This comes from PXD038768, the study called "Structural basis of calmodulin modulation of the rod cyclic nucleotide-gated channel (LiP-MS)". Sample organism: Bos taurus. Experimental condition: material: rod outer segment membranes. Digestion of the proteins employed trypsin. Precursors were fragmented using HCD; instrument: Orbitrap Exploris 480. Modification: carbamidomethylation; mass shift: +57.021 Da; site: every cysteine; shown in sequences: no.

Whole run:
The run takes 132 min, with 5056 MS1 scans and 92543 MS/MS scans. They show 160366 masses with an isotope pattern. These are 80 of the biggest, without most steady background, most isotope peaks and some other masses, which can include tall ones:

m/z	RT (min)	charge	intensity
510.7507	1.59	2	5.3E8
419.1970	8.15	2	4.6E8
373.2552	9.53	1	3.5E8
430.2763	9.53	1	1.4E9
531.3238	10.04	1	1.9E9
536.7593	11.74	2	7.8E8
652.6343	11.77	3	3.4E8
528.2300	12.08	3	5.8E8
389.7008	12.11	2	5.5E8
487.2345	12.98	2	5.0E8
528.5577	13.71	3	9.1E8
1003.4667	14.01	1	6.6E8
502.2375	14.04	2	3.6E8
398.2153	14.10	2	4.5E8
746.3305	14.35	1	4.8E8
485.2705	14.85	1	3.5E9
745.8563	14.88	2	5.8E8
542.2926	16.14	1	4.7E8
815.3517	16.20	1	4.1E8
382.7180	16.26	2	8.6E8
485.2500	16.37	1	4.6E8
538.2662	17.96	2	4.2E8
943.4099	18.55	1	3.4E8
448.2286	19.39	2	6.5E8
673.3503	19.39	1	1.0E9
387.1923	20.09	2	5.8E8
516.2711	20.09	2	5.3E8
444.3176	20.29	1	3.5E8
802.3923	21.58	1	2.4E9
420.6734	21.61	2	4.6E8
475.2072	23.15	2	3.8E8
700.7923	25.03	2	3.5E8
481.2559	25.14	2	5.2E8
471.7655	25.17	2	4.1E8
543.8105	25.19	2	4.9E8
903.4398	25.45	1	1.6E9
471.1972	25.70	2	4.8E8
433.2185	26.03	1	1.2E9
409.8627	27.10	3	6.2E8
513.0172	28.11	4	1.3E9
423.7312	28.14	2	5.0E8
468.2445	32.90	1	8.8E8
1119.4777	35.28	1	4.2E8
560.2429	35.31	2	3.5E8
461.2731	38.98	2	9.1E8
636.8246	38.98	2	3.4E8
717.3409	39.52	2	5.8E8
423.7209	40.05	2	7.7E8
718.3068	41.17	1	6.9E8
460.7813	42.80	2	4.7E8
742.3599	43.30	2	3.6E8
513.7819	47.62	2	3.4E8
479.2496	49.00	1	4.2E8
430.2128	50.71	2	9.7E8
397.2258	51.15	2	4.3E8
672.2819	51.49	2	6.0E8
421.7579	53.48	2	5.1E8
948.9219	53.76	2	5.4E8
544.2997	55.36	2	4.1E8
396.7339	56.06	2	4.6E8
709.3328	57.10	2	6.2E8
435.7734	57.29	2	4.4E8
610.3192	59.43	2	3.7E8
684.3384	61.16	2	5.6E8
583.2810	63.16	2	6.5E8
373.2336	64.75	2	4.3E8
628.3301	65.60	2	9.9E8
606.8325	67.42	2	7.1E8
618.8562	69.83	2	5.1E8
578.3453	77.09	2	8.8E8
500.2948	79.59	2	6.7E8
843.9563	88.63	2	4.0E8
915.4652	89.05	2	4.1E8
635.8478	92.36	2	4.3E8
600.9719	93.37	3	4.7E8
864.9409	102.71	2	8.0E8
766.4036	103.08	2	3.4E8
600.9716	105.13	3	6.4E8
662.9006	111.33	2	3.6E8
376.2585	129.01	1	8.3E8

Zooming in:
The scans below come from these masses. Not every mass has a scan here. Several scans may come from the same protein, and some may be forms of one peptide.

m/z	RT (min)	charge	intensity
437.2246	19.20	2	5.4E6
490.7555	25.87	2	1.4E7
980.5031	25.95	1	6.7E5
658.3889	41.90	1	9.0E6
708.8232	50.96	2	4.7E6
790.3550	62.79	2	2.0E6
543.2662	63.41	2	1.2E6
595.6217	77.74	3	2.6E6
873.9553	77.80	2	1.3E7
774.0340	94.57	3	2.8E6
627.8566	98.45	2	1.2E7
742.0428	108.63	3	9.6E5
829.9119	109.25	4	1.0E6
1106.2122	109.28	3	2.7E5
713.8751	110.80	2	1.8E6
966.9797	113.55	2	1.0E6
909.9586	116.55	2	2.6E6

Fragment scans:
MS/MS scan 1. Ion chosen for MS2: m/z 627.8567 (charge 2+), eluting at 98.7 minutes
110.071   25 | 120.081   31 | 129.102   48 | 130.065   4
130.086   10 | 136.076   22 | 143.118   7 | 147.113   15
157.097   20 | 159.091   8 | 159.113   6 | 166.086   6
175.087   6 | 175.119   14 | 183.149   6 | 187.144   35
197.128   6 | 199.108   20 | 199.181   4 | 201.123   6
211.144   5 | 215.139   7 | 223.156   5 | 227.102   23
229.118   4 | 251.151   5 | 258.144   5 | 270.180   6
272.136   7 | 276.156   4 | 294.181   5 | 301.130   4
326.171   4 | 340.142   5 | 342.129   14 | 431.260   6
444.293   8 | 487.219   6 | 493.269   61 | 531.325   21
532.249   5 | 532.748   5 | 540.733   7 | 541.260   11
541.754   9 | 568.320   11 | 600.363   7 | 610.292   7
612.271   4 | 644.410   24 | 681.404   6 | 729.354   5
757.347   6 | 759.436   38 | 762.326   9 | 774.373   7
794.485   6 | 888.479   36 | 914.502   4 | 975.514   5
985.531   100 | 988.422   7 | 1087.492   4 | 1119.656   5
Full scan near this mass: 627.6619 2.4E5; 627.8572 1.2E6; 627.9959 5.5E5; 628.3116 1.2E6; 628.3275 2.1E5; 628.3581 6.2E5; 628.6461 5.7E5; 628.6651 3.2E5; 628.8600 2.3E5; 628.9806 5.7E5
Leading candidate: GVLPEDLSGVIR (confidence 0.99)
From: Guanine nucleotide-binding protein G(i) subunit alpha-2 (GNAI2, F6RQC9)
Annotation: 129.102 (a2) | 157.097 (b2) | 175.119 (y1) | 183.149 (internal-LP-CO) | 199.108 (internal-PE-CO) | 201.123 (internal-LS) | 211.144 (internal-LP) | 227.102 (internal-PE) | 229.118 (internal-DL) | 258.144 (internal-LSG) | 270.180 (b3) | 342.129 (internal-PED) | 444.293 (y4) | 493.269 (y9²⁺) | 531.325 (y5) | 644.410 (y6) | 759.436 (y7) | 888.479 (y8) | 985.531 (y9)

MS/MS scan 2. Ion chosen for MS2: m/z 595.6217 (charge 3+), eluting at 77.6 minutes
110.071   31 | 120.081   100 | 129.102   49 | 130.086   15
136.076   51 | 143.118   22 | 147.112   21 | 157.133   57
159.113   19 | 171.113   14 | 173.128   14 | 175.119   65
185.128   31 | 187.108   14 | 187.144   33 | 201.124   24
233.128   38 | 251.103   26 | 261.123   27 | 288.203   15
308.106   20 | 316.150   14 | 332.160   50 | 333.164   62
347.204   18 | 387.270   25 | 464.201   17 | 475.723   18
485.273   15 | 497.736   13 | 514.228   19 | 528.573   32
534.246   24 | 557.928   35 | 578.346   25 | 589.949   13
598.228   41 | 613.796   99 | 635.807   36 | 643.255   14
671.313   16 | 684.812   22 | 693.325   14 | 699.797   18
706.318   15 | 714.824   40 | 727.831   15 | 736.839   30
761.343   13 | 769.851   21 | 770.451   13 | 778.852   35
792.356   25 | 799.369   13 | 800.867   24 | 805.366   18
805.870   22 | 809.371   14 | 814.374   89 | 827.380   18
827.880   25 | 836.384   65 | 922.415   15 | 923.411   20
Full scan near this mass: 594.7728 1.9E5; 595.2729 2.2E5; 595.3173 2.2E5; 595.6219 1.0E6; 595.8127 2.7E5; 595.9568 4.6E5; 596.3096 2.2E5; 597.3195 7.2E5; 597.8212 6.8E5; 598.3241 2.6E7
Leading candidate: unknown

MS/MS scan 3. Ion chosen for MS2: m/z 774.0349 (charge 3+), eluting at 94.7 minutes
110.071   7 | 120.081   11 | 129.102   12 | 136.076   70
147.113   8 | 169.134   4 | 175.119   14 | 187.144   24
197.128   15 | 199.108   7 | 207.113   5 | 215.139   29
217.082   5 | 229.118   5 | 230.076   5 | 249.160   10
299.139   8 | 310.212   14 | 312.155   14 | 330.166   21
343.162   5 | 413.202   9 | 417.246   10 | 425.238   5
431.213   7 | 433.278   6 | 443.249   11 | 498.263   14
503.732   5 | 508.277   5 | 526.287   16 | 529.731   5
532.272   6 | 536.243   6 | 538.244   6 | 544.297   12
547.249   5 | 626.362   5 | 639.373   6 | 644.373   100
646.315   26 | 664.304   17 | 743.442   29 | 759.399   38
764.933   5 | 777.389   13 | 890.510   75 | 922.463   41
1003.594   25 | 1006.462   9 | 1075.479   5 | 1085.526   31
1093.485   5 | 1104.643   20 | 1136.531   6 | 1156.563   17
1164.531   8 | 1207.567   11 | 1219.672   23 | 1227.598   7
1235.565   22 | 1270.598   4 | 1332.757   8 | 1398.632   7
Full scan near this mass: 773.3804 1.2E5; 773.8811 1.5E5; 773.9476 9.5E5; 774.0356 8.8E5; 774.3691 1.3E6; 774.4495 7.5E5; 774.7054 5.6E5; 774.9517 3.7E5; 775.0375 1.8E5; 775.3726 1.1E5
Leading candidate: SREYQLNDSAAYYLNDLER (confidence 0.99)
From: Guanine nucleotide-binding protein G(i) subunit alpha-2 (GNAI2, F6RQC9)
Annotation: 136.076 (Imm-Y) | 175.119 (y1) | 343.162 (internal-LND) | 417.246 (y3) | 503.732 (b8²⁺) | 532.272 (y4) | 536.243 (b4) | 538.244 (b9-H2O²⁺) | 547.249 (b9²⁺) | 646.315 (y5) | 664.304 (b5) | 759.399 (y6) | 777.389 (b6) | 922.463 (y7) | 1006.462 (b8) | 1075.479 (b9-H2O) | 1085.526 (y8) | 1093.485 (b9) | 1136.531 (a10) | 1156.563 (y9) | 1164.531 (b10) | 1207.567 (a11) | 1227.598 (y10) | 1235.565 (b11) | 1398.632 (b12)
Probably co-isolated: LTLDTIFVPNTGKK/2 at m/z 773.95, with 147.113 (y1) | 215.139 (b2) | 433.278 (y4) | 443.249 (b4) | 544.297 (b5) | 644.373 (y6) | 743.442 (y7) | 890.510 (y8) | 1003.594 (y9) | 1104.643 (y10) | 1219.672 (y11) | 1332.757 (y12)

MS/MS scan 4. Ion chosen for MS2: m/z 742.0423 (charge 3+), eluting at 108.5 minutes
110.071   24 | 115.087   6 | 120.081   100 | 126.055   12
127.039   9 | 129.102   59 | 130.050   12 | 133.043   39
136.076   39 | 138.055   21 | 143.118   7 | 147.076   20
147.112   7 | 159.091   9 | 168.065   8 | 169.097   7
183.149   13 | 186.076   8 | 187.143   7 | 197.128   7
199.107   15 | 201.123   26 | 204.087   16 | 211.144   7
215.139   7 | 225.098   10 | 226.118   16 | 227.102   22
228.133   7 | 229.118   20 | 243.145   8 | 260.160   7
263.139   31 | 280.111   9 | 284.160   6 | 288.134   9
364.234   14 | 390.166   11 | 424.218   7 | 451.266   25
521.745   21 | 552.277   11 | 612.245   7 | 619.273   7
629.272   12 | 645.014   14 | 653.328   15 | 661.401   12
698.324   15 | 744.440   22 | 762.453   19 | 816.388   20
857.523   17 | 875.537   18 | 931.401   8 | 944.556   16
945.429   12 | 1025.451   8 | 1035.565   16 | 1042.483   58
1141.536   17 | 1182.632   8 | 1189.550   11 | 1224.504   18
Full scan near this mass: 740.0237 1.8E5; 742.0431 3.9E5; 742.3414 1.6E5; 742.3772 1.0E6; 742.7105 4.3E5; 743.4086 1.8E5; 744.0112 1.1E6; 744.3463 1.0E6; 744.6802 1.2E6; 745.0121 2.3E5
Leading candidate: IIHSPLTICFPEYTGANKY (confidence 0.99)
From: Guanine nucleotide-binding protein G(i) subunit alpha-2 (GNAI2, F6RQC9)
Annotation: 110.071 (Imm-H) | 120.081 (Imm-F) | 133.043 (Imm-C(cam)) | 136.076 (Imm-Y) | 147.076 (y2-NH3²⁺) | 183.149 (internal-PL-CO) | 187.143 (internal-LT-CO) | 197.128 (internal-LT-H2O) | 199.107 (internal-PE-CO) | 211.144 (internal-PL) | 215.139 (internal-LT) | 225.098 (internal-HS) | 227.102 (internal-PE) | 243.145 (internal-NK) | 364.234 (b3) | 390.166 (internal-PEY) | 424.218 (y3) | 451.266 (b4) | 521.745 (y9²⁺) | 552.277 (y5) | 619.273 (internal-PEYTGA) | 653.328 (y6) | 661.401 (b6) | 744.440 (b7-H2O) | 762.453 (b7) | 816.388 (y7) | 857.523 (b8-H2O) | 875.537 (b8) | 945.429 (y8) | 1025.451 (y9-NH3) | 1035.565 (b9) | 1042.483 (y9) | 1182.632 (b10) | 1189.550 (y10)

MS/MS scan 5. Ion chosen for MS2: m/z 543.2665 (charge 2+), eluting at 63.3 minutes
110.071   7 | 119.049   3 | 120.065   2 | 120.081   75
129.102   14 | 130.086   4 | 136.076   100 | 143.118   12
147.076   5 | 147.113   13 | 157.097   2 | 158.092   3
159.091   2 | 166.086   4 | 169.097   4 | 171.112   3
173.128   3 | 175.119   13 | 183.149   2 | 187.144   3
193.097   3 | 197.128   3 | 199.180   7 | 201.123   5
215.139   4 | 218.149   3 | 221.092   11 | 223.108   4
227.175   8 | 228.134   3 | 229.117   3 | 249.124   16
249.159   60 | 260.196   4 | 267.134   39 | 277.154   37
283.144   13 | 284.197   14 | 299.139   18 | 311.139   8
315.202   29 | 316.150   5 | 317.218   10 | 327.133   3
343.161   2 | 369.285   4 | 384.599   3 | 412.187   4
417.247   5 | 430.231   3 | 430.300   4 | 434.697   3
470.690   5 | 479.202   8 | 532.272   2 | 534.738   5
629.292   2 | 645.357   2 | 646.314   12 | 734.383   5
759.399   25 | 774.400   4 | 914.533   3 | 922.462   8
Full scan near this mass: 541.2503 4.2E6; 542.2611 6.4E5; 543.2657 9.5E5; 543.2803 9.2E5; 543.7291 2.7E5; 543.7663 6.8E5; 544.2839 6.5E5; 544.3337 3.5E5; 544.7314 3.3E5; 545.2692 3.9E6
Relative to scan 3, this peptide measures about 1234.56 Da lighter. The peaks in common include scan 3's y1, y3, y4, y5, y6 and y7.
Leading candidate: YYLNDLER (confidence 0.95)
From: Guanine nucleotide-binding protein G(i) subunit alpha-2 (GNAI2, F6RQC9)
Annotation: 136.076 (Imm-Y) | 158.092 (y1-NH3) | 175.119 (y1) | 299.139 (a2) | 327.133 (b2) | 343.161 (internal-LND) | 417.247 (y3) | 532.272 (y4) | 629.292 (y5-NH3) | 646.314 (y5) | 759.399 (y6) | 922.462 (y7)

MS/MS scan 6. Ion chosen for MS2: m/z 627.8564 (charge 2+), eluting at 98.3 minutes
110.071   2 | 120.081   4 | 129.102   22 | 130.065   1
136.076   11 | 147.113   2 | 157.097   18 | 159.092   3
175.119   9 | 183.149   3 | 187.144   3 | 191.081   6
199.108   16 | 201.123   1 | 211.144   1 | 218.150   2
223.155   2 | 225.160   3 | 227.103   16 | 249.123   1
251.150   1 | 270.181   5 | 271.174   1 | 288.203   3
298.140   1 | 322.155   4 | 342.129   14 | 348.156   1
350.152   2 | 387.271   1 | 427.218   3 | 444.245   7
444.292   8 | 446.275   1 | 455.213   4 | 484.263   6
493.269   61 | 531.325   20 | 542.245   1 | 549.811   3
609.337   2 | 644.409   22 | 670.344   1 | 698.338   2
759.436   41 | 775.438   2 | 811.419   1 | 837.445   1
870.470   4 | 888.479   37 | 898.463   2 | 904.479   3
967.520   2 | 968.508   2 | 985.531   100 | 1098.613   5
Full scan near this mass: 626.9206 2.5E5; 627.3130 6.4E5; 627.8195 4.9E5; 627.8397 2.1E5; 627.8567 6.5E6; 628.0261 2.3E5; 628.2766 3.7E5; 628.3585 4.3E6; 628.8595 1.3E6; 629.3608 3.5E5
Same precursor as scan 1 and at about the same time. Recurring here: that scan's y1, y4, y5, y6, y7, y8, y9 and y9²⁺.
Leading candidate: GVLPEDLSGVIR (confidence 0.99)
From: Guanine nucleotide-binding protein G(i) subunit alpha-2 (GNAI2, F6RQC9)
Annotation: 129.102 (a2) | 157.097 (b2) | 175.119 (y1) | 183.149 (internal-LP-CO) | 199.108 (internal-PE-CO) | 201.123 (internal-LS) | 211.144 (internal-LP) | 227.103 (internal-PE) | 270.181 (b3) | 271.174 (y2-NH3) | 288.203 (y2) | 342.129 (internal-PED) | 387.271 (y3) | 444.292 (y4) | 455.213 (internal-LPED) | 484.263 (y9-H2O²⁺) | 493.269 (y9²⁺) | 531.325 (y5) | 542.245 (internal-PEDLS) | 549.811 (y10²⁺) | 644.409 (y6) | 759.436 (y7) | 811.419 (b8) | 870.470 (y8-H2O) | 888.479 (y8) | 968.508 (y9-NH3) | 985.531 (y9) | 1098.613 (y10)

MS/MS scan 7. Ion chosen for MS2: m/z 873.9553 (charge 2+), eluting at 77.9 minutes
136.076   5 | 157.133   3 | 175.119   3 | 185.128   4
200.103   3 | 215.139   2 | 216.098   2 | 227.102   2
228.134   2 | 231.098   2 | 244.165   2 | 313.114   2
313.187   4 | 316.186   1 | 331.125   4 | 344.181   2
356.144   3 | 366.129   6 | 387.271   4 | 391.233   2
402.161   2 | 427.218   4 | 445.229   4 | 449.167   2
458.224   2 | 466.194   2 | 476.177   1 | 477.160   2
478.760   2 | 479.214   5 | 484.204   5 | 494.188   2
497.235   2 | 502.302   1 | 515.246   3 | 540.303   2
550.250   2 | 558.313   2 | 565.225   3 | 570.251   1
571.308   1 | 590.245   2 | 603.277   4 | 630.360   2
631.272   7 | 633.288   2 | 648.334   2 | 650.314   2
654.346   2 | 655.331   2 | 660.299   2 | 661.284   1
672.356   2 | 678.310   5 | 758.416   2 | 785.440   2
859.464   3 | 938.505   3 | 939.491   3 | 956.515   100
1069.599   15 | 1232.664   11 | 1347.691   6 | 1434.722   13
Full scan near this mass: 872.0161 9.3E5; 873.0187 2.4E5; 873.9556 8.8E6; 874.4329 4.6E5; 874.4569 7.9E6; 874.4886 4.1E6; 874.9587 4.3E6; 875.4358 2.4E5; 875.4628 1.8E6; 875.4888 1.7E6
Leading candidate: IAQSDYIPTQQDVLR (confidence 0.99)
From: Guanine nucleotide-binding protein G(i) subunit alpha-2 (GNAI2, F6RQC9)
Annotation: 136.076 (Imm-Y) | 157.133 (a2) | 175.119 (y1) | 185.128 (b2) | 200.103 (internal-AQ) | 216.098 (internal-QS) | 313.114 (internal-QSD-H2O) | 313.187 (b3) | 331.125 (internal-QSD) | 366.129 (internal-SDY) | 387.271 (y3) | 402.161 (internal-AQSD) | 478.760 (y8²⁺) | 479.214 (internal-SDYI) | 494.188 (internal-QSDY) | 497.235 (b5-H2O) | 502.302 (y4) | 515.246 (b5) | 570.251 (internal-PTQQD) | 630.360 (y5) | 650.314 (a6) | 660.299 (b6-H2O) | 661.284 (b6-NH3) | 678.310 (b6) | 758.416 (y6) | 859.464 (y7) | 938.505 (y8-H2O) | 939.491 (y8-NH3) | 956.515 (y8) | 1069.599 (y9) | 1232.664 (y10) | 1347.691 (y11) | 1434.722 (y12)

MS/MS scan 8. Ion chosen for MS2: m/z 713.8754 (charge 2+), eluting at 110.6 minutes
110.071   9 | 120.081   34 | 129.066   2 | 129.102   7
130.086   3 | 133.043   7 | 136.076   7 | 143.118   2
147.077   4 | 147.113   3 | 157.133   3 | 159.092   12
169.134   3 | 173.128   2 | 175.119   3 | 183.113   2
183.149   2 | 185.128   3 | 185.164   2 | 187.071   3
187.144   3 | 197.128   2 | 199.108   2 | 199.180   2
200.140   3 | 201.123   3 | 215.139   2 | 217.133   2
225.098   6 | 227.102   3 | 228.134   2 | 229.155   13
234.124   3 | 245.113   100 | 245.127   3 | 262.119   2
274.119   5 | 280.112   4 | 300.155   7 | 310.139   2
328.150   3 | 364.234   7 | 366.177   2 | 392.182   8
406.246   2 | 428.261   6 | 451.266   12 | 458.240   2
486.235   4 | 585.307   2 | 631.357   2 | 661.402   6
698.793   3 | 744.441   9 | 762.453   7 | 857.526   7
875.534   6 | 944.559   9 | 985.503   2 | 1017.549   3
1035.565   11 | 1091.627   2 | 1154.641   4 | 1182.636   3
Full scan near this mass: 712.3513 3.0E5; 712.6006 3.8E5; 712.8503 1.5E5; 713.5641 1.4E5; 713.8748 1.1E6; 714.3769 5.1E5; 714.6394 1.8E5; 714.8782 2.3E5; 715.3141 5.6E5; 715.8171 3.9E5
Against scan 4, the neutral mass is about 797.37 Da lighter. Recurring here: scan 4's b3, b4, b6, b7, b8, b9 and b10. Moved by the same mass: scan 4's y9 to 245.113 (y2 here), y10 to 392.182 (y3 here).
Leading candidate: IIHSPLTICFPE (confidence 0.99)
From: Guanine nucleotide-binding protein G(i) subunit alpha-2 (GNAI2, F6RQC9)
Annotation: 110.071 (Imm-H) | 120.081 (Imm-F) | 133.043 (Imm-C(cam)) | 187.144 (internal-LT-CO) | 197.128 (internal-LT-H2O) | 199.180 (a2) | 215.139 (internal-LT) | 217.133 (internal-FP-CO) | 225.098 (internal-HS) | 227.102 (y2-H2O) | 245.113 (y2) | 245.127 (internal-FP) | 364.234 (b3) | 392.182 (y3) | 451.266 (b4) | 585.307 (internal-PLTIC) | 661.402 (b6) | 744.441 (b7-H2O) | 762.453 (b7) | 857.526 (b8-H2O) | 875.534 (b8) | 1017.549 (b9-H2O) | 1035.565 (b9) | 1154.641 (a10) | 1182.636 (b10)

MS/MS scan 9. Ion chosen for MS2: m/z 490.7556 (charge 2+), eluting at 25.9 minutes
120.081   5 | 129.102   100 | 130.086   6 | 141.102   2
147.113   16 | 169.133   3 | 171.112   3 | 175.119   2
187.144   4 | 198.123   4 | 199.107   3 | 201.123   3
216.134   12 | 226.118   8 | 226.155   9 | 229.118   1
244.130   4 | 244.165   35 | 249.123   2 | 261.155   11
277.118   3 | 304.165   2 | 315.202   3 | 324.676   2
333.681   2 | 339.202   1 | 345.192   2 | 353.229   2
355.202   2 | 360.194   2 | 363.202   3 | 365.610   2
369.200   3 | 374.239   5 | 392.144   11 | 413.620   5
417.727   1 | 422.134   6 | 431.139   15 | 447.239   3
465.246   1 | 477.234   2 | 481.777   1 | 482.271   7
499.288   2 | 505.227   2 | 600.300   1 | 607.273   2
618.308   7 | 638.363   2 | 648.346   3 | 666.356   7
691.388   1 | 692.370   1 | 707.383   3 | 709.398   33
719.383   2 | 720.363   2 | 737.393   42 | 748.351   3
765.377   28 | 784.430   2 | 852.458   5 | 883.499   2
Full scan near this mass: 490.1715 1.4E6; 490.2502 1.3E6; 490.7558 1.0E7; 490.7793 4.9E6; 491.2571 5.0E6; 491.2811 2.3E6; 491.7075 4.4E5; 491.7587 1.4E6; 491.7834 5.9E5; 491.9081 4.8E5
Leading candidate: SKFEDLNK (confidence 0.99)
From: Guanine nucleotide-binding protein G(i) subunit alpha-2 (GNAI2, F6RQC9)
Annotation: 120.081 (Imm-F) | 129.102 (y1-H2O) | 130.086 (y1-NH3) | 147.113 (y1) | 198.123 (b2-H2O) | 199.107 (b2-NH3) | 216.134 (b2) | 244.130 (y2-NH3) | 261.155 (y2) | 345.192 (b3-H2O) | 363.202 (b3) | 374.239 (y3) | 392.144 (internal-FED) | 447.239 (y7²⁺) | 505.227 (internal-FEDL) | 600.300 (y5-H2O) | 607.273 (b5) | 618.308 (y5) | 748.351 (y6-NH3) | 765.377 (y6)

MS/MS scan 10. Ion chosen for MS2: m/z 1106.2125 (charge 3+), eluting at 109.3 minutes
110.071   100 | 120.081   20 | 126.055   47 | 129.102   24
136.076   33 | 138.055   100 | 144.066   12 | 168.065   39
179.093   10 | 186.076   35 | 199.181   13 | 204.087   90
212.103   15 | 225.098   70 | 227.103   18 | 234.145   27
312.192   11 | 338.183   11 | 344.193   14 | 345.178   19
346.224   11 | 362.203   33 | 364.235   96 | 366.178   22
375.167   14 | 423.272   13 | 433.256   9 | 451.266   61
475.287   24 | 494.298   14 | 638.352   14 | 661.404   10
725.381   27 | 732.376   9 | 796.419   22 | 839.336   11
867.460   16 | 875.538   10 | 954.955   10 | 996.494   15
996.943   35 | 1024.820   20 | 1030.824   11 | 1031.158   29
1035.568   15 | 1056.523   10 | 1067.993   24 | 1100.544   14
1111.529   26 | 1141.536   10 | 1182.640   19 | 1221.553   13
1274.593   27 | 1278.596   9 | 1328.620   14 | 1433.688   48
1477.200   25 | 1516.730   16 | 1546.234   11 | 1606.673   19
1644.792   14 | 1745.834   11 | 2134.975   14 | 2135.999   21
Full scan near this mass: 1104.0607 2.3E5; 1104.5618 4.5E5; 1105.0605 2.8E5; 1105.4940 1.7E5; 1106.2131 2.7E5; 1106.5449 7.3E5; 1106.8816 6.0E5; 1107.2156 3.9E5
Against scan 4, the neutral mass is about 1092.51 Da heavier. The peaks in common include scan 4's b3, b4, b6, b8, b9 and b10. Moved by the same mass, divided by the ion's charge: scan 4's y3 to 1516.730 (y13 here), y5 to 1644.792 (y15 here), y6 to 1745.834 (y16 here), y9 to 2134.975 (y19 here), y9²⁺ to 1067.993 (y19²⁺ here).
Leading candidate: IIHSPLTICFPEYTGANKYDEAASYIQSK (confidence 0.99)
From: Guanine nucleotide-binding protein G(i) subunit alpha-2 (GNAI2, F6RQC9)
Annotation: 110.071 (Imm-H) | 120.081 (Imm-F) | 129.102 (y1-H2O) | 136.076 (Imm-Y) | 199.181 (a2) | 225.098 (internal-HS) | 227.103 (internal-PE) | 234.145 (y2) | 312.192 (internal-PLT) | 338.183 (internal-IHS) | 344.193 (y3-H2O) | 345.178 (y3-NH3) | 346.224 (b3-H2O) | 362.203 (y3) | 364.235 (b3) | 375.167 (internal-TIC) | 423.272 (a4) | 433.256 (b4-H2O) | 451.266 (b4) | 475.287 (y4) | 638.352 (y5) | 661.404 (b6) | 725.381 (y6) | 732.376 (internal-PLTICF) | 796.419 (y7) | 867.460 (y8) | 875.538 (b8) | 954.955 (y17²⁺) | 996.494 (y9) | 1030.824 (y27³⁺) | 1031.158 (y27³⁺ M+1) | 1035.568 (b9) | 1067.993 (y19²⁺) | 1100.544 (precursor-NH3³⁺) | 1111.529 (y10) | 1141.536 (y20²⁺) | 1182.640 (b10) | 1221.553 (y21²⁺) | 1274.593 (y11) | 1328.620 (y23²⁺) | 1433.688 (y25²⁺) | 1477.200 (y26²⁺) | 1516.730 (y13) | 1644.792 (y15) | 1745.834 (y16) | 2134.975 (y19)

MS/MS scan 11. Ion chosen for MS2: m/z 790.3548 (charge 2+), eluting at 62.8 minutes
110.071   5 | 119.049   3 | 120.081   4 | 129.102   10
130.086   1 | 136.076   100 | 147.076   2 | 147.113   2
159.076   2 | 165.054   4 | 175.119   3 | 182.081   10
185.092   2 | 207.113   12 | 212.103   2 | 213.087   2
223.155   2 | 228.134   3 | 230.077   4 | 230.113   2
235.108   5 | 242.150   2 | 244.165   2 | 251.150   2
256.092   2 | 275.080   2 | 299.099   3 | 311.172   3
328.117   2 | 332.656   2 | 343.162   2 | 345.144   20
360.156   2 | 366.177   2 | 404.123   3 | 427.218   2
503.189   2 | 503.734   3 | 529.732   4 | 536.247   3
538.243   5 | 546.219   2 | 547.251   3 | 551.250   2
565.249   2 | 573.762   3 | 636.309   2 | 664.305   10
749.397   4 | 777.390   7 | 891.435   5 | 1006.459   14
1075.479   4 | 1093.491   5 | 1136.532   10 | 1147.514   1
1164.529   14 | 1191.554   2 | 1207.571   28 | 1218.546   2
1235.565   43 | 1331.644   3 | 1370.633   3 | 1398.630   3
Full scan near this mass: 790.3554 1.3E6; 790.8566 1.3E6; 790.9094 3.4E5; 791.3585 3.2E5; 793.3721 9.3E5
Compared with scan 3, this peptide measures about 740.39 Da lighter. Recurring here: that scan's b6, b8, b8²⁺, b9, b9²⁺, b10, b11 and b12. Moved by the same mass: scan 3's y7 to 182.081 (y1 here), y8 to 345.144 (y2 here).
Leading candidate: SREYQLNDSAAYY (confidence 0.99)
From: Guanine nucleotide-binding protein G(i) subunit alpha-2 (GNAI2, F6RQC9)
Annotation: 136.076 (Imm-Y) | 159.076 (internal-SA) | 182.081 (y1) | 207.113 (internal-AY-CO) | 212.103 (internal-SAA-H2O) | 228.134 (internal-LN) | 230.077 (internal-ND) | 230.113 (internal-SAA) | 235.108 (internal-AY) | 242.150 (internal-QL) | 343.162 (internal-LND) | 345.144 (y2) | 503.734 (b8²⁺) | 536.247 (b4) | 538.243 (b9-H2O²⁺) | 547.251 (b9²⁺) | 573.762 (b10-H2O²⁺) | 636.309 (a5) | 664.305 (b5) | 749.397 (a6) | 777.390 (b6) | 891.435 (b7) | 1006.459 (b8) | 1075.479 (b9-H2O) | 1093.491 (b9) | 1136.532 (a10) | 1164.529 (b10) | 1207.571 (a11) | 1218.546 (b11-NH3) | 1235.565 (b11) | 1370.633 (a12) | 1398.630 (b12)

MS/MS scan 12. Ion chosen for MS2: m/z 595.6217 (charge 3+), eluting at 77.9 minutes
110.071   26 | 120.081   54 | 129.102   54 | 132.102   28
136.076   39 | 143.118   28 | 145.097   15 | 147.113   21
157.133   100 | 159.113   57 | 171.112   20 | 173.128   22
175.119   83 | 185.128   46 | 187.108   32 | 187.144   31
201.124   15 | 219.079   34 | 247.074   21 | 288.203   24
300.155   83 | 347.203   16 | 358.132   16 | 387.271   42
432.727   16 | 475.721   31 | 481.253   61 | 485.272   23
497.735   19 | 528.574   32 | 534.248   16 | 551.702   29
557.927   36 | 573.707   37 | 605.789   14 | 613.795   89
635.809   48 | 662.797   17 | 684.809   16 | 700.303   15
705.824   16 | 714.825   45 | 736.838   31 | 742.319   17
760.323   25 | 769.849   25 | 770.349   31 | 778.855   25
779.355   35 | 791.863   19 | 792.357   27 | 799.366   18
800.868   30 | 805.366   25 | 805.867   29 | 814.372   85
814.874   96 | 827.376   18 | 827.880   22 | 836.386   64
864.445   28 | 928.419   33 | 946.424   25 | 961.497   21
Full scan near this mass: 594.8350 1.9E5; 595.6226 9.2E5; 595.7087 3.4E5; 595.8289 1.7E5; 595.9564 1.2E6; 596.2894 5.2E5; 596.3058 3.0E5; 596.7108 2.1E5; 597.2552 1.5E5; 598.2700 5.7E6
Leading candidate: not identified

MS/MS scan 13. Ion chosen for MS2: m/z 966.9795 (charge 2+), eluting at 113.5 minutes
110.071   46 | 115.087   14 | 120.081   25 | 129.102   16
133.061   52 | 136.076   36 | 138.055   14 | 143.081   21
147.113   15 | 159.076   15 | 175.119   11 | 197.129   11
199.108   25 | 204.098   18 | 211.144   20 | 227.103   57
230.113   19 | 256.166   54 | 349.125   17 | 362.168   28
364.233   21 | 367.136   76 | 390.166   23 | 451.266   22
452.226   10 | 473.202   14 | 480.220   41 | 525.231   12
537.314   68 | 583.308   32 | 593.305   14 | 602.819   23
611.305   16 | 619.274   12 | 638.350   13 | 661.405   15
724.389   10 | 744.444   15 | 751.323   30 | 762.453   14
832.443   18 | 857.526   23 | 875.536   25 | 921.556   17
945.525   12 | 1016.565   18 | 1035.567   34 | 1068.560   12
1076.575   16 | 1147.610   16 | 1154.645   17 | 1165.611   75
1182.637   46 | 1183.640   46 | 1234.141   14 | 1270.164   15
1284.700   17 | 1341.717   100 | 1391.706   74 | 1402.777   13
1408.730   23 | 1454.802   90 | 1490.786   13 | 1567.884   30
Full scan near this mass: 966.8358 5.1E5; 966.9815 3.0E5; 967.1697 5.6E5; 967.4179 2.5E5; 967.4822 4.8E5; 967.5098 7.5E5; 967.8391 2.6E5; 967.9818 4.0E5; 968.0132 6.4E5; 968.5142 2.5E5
Against scan 4, the neutral mass is about 291.16 Da lighter. The peaks in common include that scan's b3, b4, b6, b7, b8, b9 and b10. Shifted by that mass: that scan's y3 to 133.061 (y1 here), y6 to 362.168 (y4 here), y7 to 525.231 (y5 here), y9 to 751.323 (y7 here).
Leading candidate: IIHSPLTICFPEYTGAN (confidence 0.99)
From: Guanine nucleotide-binding protein G(i) subunit alpha-2 (GNAI2, F6RQC9)
Annotation: 110.071 (Imm-H) | 120.081 (Imm-F) | 133.061 (y1) | 136.076 (Imm-Y) | 204.098 (y2) | 230.113 (internal-TGA) | 362.168 (y4) | 364.233 (b3) | 390.166 (internal-PEY) | 451.266 (b4) | 525.231 (y5) | 619.274 (internal-PEYTGA) | 661.405 (b6) | 744.444 (b7-H2O) | 751.323 (y7) | 762.453 (b7) | 857.526 (b8-H2O) | 875.536 (b8) | 1035.567 (b9) | 1154.645 (a10) | 1182.637 (b10) | 1183.640 (b10 M+1) | 1408.730 (b12)
Probably co-isolated: DNHLLGTFDLTGIPPAPR/2 at m/z 967.51, with 175.119 (y1) | 367.136 (b3) | 480.220 (b4) | 537.314 (y5) | 593.305 (b5) | 921.556 (y9) | 1284.700 (y12) | 1341.717 (y13) | 1454.802 (y14) | 1567.884 (y15)

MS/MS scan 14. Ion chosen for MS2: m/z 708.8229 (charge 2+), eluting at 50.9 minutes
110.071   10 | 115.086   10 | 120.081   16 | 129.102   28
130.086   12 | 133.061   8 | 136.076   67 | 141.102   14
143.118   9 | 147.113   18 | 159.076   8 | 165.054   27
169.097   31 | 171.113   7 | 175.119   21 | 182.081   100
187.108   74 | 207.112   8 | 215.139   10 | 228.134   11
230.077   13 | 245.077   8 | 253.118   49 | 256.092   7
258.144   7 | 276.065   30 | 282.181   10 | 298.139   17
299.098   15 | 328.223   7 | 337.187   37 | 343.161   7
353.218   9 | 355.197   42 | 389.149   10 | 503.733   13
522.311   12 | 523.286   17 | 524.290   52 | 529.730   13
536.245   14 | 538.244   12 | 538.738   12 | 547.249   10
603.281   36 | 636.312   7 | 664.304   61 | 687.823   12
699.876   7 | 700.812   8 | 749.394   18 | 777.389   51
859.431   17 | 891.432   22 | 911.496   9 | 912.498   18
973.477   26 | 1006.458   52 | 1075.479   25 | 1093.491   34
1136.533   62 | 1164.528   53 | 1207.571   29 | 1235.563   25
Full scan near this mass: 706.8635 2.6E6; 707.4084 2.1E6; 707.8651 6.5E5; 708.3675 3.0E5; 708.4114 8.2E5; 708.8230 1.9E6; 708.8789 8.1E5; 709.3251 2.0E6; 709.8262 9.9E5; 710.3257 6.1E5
Against scan 11, this peptide measures about 163.06 Da lighter. Recurring here: scan 11's b7, b8, b8²⁺, b9, b9²⁺, b10, b11 and y1.
Leading candidate: SREYQLNDSAAY (confidence 0.99)
From: Guanine nucleotide-binding protein G(i) subunit alpha-2 (GNAI2, F6RQC9)
Annotation: 136.076 (Imm-Y) | 159.076 (internal-SA) | 182.081 (y1) | 228.134 (internal-LN) | 230.077 (internal-ND) | 253.118 (y2) | 343.161 (internal-LND) | 503.733 (b8²⁺) | 536.245 (b4) | 538.244 (b9-H2O²⁺) | 538.738 (b9-NH3²⁺) | 547.249 (b9²⁺) | 636.312 (a5) | 664.304 (b5) | 749.394 (a6) | 777.389 (b6) | 891.432 (b7) | 1006.458 (b8) | 1075.479 (b9-H2O) | 1093.491 (b9) | 1136.533 (a10) | 1164.528 (b10) | 1207.571 (a11) | 1235.563 (b11)

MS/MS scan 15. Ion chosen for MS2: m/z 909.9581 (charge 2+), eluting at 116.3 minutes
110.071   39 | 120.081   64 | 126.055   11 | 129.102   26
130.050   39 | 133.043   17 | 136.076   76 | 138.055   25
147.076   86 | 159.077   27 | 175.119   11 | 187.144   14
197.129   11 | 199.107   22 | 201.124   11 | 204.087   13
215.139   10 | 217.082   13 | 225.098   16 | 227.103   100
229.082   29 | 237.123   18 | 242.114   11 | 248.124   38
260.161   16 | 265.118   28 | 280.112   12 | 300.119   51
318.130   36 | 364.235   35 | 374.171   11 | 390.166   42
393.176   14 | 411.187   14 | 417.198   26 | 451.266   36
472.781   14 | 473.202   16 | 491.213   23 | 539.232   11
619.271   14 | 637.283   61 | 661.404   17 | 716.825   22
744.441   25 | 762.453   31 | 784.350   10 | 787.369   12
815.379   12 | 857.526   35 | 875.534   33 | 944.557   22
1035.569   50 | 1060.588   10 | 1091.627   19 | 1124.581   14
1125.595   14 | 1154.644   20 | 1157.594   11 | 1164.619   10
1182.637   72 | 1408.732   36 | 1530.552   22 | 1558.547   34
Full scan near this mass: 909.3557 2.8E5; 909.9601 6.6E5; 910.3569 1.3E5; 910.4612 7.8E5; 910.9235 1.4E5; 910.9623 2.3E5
Compared with scan 13, the neutral mass is about 114.04 Da lighter. Recurring here: scan 13's b3, b4, b6, b7, b8, b9, b10 and b12. Moved by the same mass: that scan's y4 to 248.124 (y3 here), y5 to 411.187 (y4 here), y7 to 637.283 (y6 here).
Leading candidate: IIHSPLTICFPEYTGA (confidence 0.99)
From: Guanine nucleotide-binding protein G(i) subunit alpha-2 (GNAI2, F6RQC9)
Annotation: 110.071 (Imm-H) | 120.081 (Imm-F) | 133.043 (Imm-C(cam)) | 136.076 (Imm-Y) | 147.076 (y2) | 159.077 (internal-TG) | 187.144 (internal-LT-CO) | 197.129 (internal-LT-H2O) | 199.107 (internal-PE-CO) | 215.139 (internal-LT) | 225.098 (internal-HS) | 227.103 (internal-PE) | 237.123 (internal-YT-CO) | 248.124 (y3) | 265.118 (internal-YT) | 364.235 (b3) | 374.171 (internal-FPE) | 390.166 (internal-PEY) | 393.176 (y4-H2O) | 411.187 (y4) | 451.266 (b4) | 491.213 (internal-PEYT) | 619.271 (y6-H2O) | 637.283 (y6) | 661.404 (b6) | 744.441 (b7-H2O) | 762.453 (b7) | 784.350 (y7) | 857.526 (b8-H2O) | 875.534 (b8) | 1035.569 (b9) | 1154.644 (a10) | 1164.619 (b10-H2O) | 1182.637 (b10) | 1408.732 (b12)

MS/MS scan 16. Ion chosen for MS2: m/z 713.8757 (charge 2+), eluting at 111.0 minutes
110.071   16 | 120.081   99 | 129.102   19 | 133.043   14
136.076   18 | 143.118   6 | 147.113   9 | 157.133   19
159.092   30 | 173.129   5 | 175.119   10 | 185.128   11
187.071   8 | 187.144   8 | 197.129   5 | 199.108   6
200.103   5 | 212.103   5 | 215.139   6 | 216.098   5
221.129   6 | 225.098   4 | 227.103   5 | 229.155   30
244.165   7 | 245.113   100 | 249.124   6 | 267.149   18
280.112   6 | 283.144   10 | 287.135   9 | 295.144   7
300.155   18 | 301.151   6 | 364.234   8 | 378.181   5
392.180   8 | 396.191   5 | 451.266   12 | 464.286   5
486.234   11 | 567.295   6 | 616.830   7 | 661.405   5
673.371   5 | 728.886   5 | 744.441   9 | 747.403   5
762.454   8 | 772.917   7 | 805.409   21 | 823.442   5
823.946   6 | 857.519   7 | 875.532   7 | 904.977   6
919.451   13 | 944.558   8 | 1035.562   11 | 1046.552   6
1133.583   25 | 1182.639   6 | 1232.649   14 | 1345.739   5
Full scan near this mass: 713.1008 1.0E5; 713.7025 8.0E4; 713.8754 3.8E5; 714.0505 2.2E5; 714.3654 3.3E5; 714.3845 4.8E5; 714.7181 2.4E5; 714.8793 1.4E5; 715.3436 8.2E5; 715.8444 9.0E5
Same precursor as scan 8 and at about the same time. The peaks in common include that scan's b4, b6, b7, b8, b9, b10, y2 and y3.
Leading candidate: IIHSPLTICFPE (confidence 0.99)
From: Guanine nucleotide-binding protein G(i) subunit alpha-2 (GNAI2, F6RQC9)
Annotation: 110.071 (Imm-H) | 120.081 (Imm-F) | 133.043 (Imm-C(cam)) | 227.103 (y2-H2O) | 245.113 (y2) | 364.234 (b3) | 392.180 (y3) | 451.266 (b4) | 661.405 (b6) | 744.441 (b7-H2O) | 762.454 (b7) | 857.519 (b8-H2O) | 875.532 (b8) | 1035.562 (b9) | 1182.639 (b10)

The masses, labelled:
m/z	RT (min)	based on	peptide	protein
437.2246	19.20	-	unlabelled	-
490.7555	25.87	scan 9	SKFEDLNK	GNAI2
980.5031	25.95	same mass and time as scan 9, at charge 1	SKFEDLNK	GNAI2
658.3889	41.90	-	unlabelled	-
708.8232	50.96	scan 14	SREYQLNDSAAY	GNAI2
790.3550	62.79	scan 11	SREYQLNDSAAYY	GNAI2
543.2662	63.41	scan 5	YYLNDLER	GNAI2
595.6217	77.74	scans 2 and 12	unlabelled	-
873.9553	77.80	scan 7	IAQSDYIPTQQDVLR	GNAI2
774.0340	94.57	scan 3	SREYQLNDSAAYYLNDLER	GNAI2
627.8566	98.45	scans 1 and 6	GVLPEDLSGVIR	GNAI2
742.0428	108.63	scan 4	IIHSPLTICFPEYTGANKY	GNAI2
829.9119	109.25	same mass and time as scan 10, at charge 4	IIHSPLTICFPEYTGANKYDEAASYIQSK	GNAI2
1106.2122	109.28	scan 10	IIHSPLTICFPEYTGANKYDEAASYIQSK	GNAI2
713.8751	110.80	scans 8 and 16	IIHSPLTICFPE	GNAI2
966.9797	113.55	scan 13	IIHSPLTICFPEYTGAN	GNAI2
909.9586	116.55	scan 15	IIHSPLTICFPEYTGA	GNAI2

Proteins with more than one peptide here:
- Scans 1, 3, 4, 5, 6, 7, 8, 9, 10, 11, 13, 14, 15 and 16: 12 peptides of Guanine nucleotide-binding protein G(i) subunit alpha-2 (GNAI2, F6RQC9). These scans cover residues 199-210, 225-258 and 360-394 of its 436 residues.